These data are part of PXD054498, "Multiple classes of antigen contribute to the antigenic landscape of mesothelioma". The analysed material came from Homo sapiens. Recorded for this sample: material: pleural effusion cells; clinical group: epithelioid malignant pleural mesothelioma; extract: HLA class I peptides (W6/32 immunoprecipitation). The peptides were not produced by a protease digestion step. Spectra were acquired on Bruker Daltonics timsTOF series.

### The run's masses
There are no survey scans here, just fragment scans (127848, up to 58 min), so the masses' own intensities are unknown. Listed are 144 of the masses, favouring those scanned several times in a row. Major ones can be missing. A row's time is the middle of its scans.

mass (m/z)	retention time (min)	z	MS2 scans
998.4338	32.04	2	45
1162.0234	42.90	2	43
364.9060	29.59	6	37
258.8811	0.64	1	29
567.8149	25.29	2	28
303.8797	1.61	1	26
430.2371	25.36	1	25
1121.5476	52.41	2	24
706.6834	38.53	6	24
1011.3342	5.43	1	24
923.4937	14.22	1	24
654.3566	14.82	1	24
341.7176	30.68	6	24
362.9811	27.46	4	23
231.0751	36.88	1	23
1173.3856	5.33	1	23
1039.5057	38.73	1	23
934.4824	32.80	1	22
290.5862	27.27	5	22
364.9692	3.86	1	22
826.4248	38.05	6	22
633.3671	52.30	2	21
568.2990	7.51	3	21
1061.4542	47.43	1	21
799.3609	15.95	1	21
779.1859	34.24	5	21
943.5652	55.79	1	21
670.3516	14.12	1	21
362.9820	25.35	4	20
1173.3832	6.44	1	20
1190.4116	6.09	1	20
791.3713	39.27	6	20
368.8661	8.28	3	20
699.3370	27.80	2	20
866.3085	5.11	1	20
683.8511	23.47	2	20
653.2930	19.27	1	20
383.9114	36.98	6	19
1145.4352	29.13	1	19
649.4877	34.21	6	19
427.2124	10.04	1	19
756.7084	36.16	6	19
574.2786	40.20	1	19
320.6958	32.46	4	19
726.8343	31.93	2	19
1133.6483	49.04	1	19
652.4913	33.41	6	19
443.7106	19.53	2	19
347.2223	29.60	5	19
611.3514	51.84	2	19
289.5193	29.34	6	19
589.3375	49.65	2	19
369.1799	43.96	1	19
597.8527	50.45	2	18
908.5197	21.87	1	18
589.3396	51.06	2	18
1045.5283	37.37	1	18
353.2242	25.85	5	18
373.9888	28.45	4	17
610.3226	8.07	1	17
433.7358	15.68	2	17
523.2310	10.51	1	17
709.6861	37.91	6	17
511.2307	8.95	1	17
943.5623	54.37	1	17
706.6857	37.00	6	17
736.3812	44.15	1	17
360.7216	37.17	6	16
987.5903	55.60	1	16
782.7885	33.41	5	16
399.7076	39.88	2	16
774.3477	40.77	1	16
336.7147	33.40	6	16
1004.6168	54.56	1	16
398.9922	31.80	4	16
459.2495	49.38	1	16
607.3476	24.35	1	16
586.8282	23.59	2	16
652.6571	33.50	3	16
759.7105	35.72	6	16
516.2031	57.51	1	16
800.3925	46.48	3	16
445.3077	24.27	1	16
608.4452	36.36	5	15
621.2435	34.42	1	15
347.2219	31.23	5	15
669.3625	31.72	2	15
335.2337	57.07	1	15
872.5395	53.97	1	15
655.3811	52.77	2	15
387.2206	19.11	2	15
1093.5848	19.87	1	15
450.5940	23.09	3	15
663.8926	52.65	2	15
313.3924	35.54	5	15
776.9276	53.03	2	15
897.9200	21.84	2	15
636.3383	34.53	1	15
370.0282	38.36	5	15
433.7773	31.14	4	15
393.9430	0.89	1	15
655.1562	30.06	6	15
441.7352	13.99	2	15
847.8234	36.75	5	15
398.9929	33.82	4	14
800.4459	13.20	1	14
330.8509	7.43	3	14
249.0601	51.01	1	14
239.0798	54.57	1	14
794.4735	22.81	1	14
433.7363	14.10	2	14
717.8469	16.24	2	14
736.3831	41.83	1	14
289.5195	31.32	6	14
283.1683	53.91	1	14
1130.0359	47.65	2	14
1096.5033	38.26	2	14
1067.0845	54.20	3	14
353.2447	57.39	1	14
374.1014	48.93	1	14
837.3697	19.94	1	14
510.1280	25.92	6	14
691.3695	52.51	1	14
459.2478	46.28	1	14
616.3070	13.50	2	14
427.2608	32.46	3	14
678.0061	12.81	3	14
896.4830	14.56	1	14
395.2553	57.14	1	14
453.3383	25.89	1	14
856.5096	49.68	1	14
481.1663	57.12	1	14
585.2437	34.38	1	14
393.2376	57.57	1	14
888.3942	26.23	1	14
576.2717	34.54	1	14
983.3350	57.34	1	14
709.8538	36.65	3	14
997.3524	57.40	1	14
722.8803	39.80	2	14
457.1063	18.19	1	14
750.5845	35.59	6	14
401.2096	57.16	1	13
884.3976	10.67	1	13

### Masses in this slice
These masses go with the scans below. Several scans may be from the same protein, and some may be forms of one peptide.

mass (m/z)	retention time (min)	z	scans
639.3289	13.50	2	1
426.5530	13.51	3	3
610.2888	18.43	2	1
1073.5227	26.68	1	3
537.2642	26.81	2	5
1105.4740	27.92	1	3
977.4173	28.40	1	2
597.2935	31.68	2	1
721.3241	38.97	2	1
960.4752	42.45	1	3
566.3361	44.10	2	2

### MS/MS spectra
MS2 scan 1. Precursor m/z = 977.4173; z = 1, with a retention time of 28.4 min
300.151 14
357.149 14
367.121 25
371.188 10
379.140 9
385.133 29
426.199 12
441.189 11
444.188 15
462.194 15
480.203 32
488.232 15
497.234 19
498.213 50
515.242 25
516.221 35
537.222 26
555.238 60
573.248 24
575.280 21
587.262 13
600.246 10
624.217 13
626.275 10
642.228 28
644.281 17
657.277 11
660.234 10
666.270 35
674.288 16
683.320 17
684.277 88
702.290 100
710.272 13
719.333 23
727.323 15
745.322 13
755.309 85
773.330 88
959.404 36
Explained peaks:
internal-LGE: 300.151
internal-LGEA: 371.188
b4-H2O: 385.133
y4-H2O: 444.188
y4: 462.194
a5: 488.232
b5-H2O: 498.213
b5: 516.221
b6-H2O: 555.238
b6: 573.248
y5: 575.280
a7: 674.288
b7-H2O: 684.277
b7: 702.290
y7: 719.333
a8: 745.322
b8-H2O: 755.309
b8: 773.330
precursor-H2O: 959.404
Proposed peptides:
1. EEGSLGEAW, 99%

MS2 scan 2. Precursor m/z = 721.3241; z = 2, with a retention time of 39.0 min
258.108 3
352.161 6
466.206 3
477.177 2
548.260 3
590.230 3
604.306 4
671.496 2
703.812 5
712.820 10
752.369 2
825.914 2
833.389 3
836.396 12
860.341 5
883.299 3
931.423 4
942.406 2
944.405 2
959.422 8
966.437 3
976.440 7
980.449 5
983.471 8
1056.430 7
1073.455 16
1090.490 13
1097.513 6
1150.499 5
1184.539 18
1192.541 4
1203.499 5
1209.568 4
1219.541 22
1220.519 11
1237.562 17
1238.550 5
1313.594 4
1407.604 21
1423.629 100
Explained peaks:
b2: 258.108
y2: 352.161
y3: 466.206
y4-NH3: 548.260
precursor-NH3++: 712.820
y6: 836.396
b7-NH3: 860.341
b8-NH3: 959.422
y7-NH3: 966.437
b8: 976.440
y7: 983.471
b9-NH3: 1073.455
b9: 1090.490
y8: 1097.513
y9: 1184.539
a10: 1209.568
b10-H2O: 1219.541
b10-NH3: 1220.519
b10: 1237.562
b10 13C: 1238.550
y10: 1313.594
Proposed peptides:
1. QESNFDRVNFW, 99%

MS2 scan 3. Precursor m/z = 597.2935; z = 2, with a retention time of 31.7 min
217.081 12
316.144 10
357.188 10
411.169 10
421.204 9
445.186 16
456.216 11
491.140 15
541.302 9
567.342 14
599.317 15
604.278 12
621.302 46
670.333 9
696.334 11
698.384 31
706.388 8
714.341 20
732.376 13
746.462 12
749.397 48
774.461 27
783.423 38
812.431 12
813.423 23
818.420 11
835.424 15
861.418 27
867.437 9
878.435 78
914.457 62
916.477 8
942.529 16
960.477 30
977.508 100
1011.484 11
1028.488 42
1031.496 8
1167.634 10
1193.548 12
Explained peaks:
b2: 217.081
b3: 316.144
y3: 411.169
b4: 445.186
y5-NH3: 604.278
y5: 621.302
b6: 670.333
y6-NH3: 732.376
y6: 749.397
b7: 783.423
y7-NH3: 861.418
y7: 878.435
b8: 914.457
y8-NH3: 960.477
y8: 977.508
b9-NH3: 1011.484
b9: 1028.488
Proposed peptides:
1. SEVEKPLMNF, 99%

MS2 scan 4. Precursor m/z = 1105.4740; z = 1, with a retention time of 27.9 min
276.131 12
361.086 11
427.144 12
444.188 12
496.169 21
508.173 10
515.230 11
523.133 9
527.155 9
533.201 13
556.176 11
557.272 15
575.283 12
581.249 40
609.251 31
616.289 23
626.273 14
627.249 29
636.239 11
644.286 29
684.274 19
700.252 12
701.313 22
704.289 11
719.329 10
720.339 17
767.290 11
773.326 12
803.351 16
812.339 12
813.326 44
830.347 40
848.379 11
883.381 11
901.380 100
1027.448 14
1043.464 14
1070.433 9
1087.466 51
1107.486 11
Compared with scan 1, this peptide measures about 128.06 Da heavier. Shared peaks include that scan's y5 and y7. Moved by the same mass: that scan's b5 to 644.286 (b6 here), b6 to 701.313 (b7 here), b7 to 830.347 (b8 here), b8 to 901.380 (b9 here).
Explained peaks:
y2: 276.131
y4-H2O: 444.188
y5-H2O: 557.272
y5: 575.283
a6: 616.289
b6-H2O: 626.273
b6-NH3: 627.249
b6: 644.286
b7-NH3: 684.274
b7: 701.313
y7: 719.329
b8-H2O: 812.339
b8-NH3: 813.326
b8: 830.347
y8: 848.379
b9-H2O: 883.381
b9: 901.380
precursor-H2O: 1087.466
Proposed peptides:
1. QEEGSLGEAW, 99%

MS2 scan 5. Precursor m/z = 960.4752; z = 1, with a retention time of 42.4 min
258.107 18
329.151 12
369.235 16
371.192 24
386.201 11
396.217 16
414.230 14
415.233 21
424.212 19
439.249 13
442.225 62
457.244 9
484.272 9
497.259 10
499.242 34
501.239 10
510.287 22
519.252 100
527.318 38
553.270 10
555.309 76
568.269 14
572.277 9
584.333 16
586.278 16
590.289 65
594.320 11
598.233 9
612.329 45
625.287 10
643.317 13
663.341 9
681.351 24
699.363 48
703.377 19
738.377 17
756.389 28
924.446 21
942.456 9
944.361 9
Explained peaks:
b3: 258.107
b4: 371.192
a5: 414.230
b5-H2O: 424.212
b5: 442.225
y5-H2O: 501.239
y5: 519.252
a6: 527.318
b6: 555.309
y6-H2O: 572.277
a7: 584.333
y6: 590.289
b7-H2O: 594.320
b7: 612.329
b8-H2O: 681.351
b8: 699.363
y7: 703.377
b9-H2O: 738.377
b9: 756.389
precursor-H2O: 942.456
Proposed peptides:
1. GEALALGSGW, 99%

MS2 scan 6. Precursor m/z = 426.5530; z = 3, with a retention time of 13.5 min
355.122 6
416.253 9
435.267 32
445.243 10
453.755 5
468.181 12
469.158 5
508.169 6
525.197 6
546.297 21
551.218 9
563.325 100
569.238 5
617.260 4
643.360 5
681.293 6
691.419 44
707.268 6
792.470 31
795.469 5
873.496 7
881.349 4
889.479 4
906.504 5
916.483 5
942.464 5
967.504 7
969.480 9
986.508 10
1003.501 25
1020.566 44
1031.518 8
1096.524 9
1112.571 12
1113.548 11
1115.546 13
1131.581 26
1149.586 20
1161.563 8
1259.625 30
Explained peaks:
b3-NH3: 355.122
y3: 435.267
y7-NH3++: 445.243
y7++: 453.755
b4-H2O: 468.181
b4-NH3: 469.158
y4-NH3: 546.297
y4: 563.325
b5-H2O: 569.238
y5: 691.419
y6: 792.470
y7-NH3: 889.479
y7: 906.504
y8-NH3: 1003.501
y8: 1020.566
b9: 1112.571
y9-H2O: 1131.581
y9: 1149.586
Proposed peptides:
1. QENNTKQLRF, 99%

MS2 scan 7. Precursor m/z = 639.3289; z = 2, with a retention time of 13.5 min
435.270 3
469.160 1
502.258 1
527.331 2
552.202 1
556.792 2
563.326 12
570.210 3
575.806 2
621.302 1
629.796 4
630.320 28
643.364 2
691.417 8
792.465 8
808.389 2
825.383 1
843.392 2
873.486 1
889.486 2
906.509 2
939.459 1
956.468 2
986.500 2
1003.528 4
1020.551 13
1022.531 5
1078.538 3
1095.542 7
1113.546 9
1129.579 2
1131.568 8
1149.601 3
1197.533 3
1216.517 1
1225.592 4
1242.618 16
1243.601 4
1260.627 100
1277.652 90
Same neutral mass as scan 6, in a different charge state and at about the same time. The peaks in common include that scan's y3, y4, y5, y6, y7, y8 and y9.
Explained peaks:
y3: 435.270
b4-NH3: 469.160
y8-NH3++: 502.258
b9++: 556.792
y4: 563.326
b5-NH3: 570.210
precursor-H2O++: 630.320
y5: 691.417
y6: 792.465
b7-H2O: 825.383
b7: 843.392
y7-NH3: 889.486
y7: 906.509
b8-NH3: 939.459
b8: 956.468
y8-NH3: 1003.528
y8: 1020.551
b9-NH3: 1095.542
y9-H2O: 1131.568
y9: 1149.601
precursor: 1277.652
Proposed peptides:
1. QENNTKQLRF, 99%

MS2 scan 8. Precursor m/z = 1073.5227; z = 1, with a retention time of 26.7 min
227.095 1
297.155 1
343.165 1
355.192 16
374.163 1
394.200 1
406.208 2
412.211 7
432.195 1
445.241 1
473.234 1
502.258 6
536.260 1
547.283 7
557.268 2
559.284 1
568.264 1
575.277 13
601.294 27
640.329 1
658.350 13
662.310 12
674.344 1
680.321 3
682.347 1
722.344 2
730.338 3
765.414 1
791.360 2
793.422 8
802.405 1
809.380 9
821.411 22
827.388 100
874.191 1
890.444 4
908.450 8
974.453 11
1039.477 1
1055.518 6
Explained peaks:
internal-PEK: 355.192
internal-FPE: 374.163
internal-PEKG: 412.211
a4: 445.241
b4: 473.234
internal-FPEK: 502.258
internal-PEKGY: 575.277
y5: 601.294
b6: 658.350
internal-PEKGYS: 662.310
y6: 730.338
a7: 793.422
y7-H2O: 809.380
b7: 821.411
y7: 827.388
b8-H2O: 890.444
b8: 908.450
y8: 974.453
precursor-H2O: 1055.518
Proposed peptides:
1. VFPEKGYSF, 99%

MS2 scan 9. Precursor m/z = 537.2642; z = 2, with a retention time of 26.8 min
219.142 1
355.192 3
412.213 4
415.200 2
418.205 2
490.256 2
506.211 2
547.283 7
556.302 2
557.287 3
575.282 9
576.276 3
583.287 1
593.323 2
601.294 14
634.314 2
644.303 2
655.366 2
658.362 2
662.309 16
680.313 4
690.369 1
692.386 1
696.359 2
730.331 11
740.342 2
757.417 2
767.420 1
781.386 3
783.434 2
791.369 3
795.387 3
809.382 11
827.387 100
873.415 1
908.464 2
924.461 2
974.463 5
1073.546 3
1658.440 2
Same neutral mass as scan 8, in a different charge state and at about the same time. The peaks in common include that scan's b6, b8, y5, y6, y7 and y8.
Explained peaks:
a2: 219.142
internal-PEK: 355.192
internal-PEKG: 412.213
internal-PEKGY: 575.282
internal-PEKGY 13C: 576.276
y5-H2O: 583.287
y5: 601.294
b6: 658.362
internal-PEKGYS: 662.309
y6: 730.331
y7-H2O: 809.382
y7: 827.387
b8: 908.464
y8: 974.463
Proposed peptides:
1. VFPEKGYSF, 99%

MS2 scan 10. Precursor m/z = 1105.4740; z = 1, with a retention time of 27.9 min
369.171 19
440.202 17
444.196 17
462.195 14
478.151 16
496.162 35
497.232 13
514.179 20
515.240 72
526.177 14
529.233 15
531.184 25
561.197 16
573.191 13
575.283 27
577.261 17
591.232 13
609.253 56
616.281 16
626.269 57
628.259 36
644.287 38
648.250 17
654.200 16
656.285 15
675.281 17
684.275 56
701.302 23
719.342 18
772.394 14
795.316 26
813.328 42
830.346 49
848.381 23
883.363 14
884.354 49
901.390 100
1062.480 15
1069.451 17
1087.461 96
Same precursor as scan 4 and at about the same time. Shared peaks include scan 4's b6, b7, b8, b9, y5, y7 and y8.
Explained peaks:
y4: 462.195
b5-NH3: 514.179
y5: 575.283
b6-H2O: 626.269
b6: 644.287
b7-NH3: 684.275
b7: 701.302
y7: 719.342
b8-NH3: 813.328
b8: 830.346
y8: 848.381
b9-H2O: 883.363
b9-NH3: 884.354
b9: 901.390
precursor-H2O: 1087.461
Proposed peptides:
1. QEEGSLGEAW, 99%

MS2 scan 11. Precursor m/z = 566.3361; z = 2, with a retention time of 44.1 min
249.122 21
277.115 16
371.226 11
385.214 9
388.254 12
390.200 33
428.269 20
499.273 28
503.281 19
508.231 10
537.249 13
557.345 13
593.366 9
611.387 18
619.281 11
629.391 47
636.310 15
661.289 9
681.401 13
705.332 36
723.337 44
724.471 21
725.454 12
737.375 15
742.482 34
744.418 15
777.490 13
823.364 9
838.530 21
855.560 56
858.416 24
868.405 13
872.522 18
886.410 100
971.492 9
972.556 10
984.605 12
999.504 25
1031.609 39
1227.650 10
Explained peaks:
a2: 249.122
b2: 277.115
y3-NH3: 371.226
internal-QKQ: 385.214
y3: 388.254
b3: 390.200
y4-NH3: 499.273
b4: 503.281
precursor-H2O++: 557.345
y5: 629.391
y6-NH3: 725.454
y6: 742.482
b6: 744.418
y7-NH3: 838.530
y7: 855.560
b7: 872.522
y8: 984.605
Proposed peptides:
1. FELLLQKQL, 99%

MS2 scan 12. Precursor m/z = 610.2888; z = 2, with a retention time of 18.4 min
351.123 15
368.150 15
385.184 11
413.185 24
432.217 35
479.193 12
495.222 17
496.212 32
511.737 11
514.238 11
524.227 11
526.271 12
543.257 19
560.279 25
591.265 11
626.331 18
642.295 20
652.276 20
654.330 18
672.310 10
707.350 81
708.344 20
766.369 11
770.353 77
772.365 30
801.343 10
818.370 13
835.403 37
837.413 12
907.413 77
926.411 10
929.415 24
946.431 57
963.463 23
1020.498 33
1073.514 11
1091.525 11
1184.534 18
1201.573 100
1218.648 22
Explained peaks:
b3-NH3: 368.150
b3: 385.184
internal-FQH: 413.185
y3: 432.217
b4-H2O: 495.222
b4-NH3: 496.212
internal-FQHL: 526.271
y4-NH3: 543.257
y4: 560.279
b5-H2O: 642.295
y5: 707.350
y5 13C: 708.344
b6-H2O: 770.353
y6-NH3: 818.370
y6: 835.403
b7-H2O: 907.413
y7-NH3: 946.431
y7: 963.463
b8-H2O: 1020.498
y8: 1091.525
Proposed peptides:
1. QQQQFQHLY, 99%

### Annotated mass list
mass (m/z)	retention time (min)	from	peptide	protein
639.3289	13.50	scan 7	QENNTKQLRF	TIAL1
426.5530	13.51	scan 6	QENNTKQLRF	TIAL1
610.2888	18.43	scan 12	QQQQFQHLY	YLPM1
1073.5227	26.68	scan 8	VFPEKGYSF	TIAL1
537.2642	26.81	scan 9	VFPEKGYSF	TIAL1
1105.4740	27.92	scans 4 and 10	QEEGSLGEAW	GAS7
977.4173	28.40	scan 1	EEGSLGEAW	GAS7
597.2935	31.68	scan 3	SEVEKPLMNF	GAS7
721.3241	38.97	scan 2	QESNFDRVNFW	TMED5
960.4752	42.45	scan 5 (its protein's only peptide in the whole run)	GEALALGSGW	NUDT16 (rests on one peptide)
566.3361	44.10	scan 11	FELLLQKQL	GAS7

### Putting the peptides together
- Scans 1, 3, 4, 10 and 11: 4 peptides of Growth arrest-specific protein 7 (GAS7, O60861). These scans cover residues 220-228, 266-275 and 298-307 of its 476 residues.
- Scans 6, 7, 8 and 9: 2 peptides of Nucleolysin TIAR (TIAL1, Q01085). These scans cover residues 184-193 and 236-244 of its 375 residues.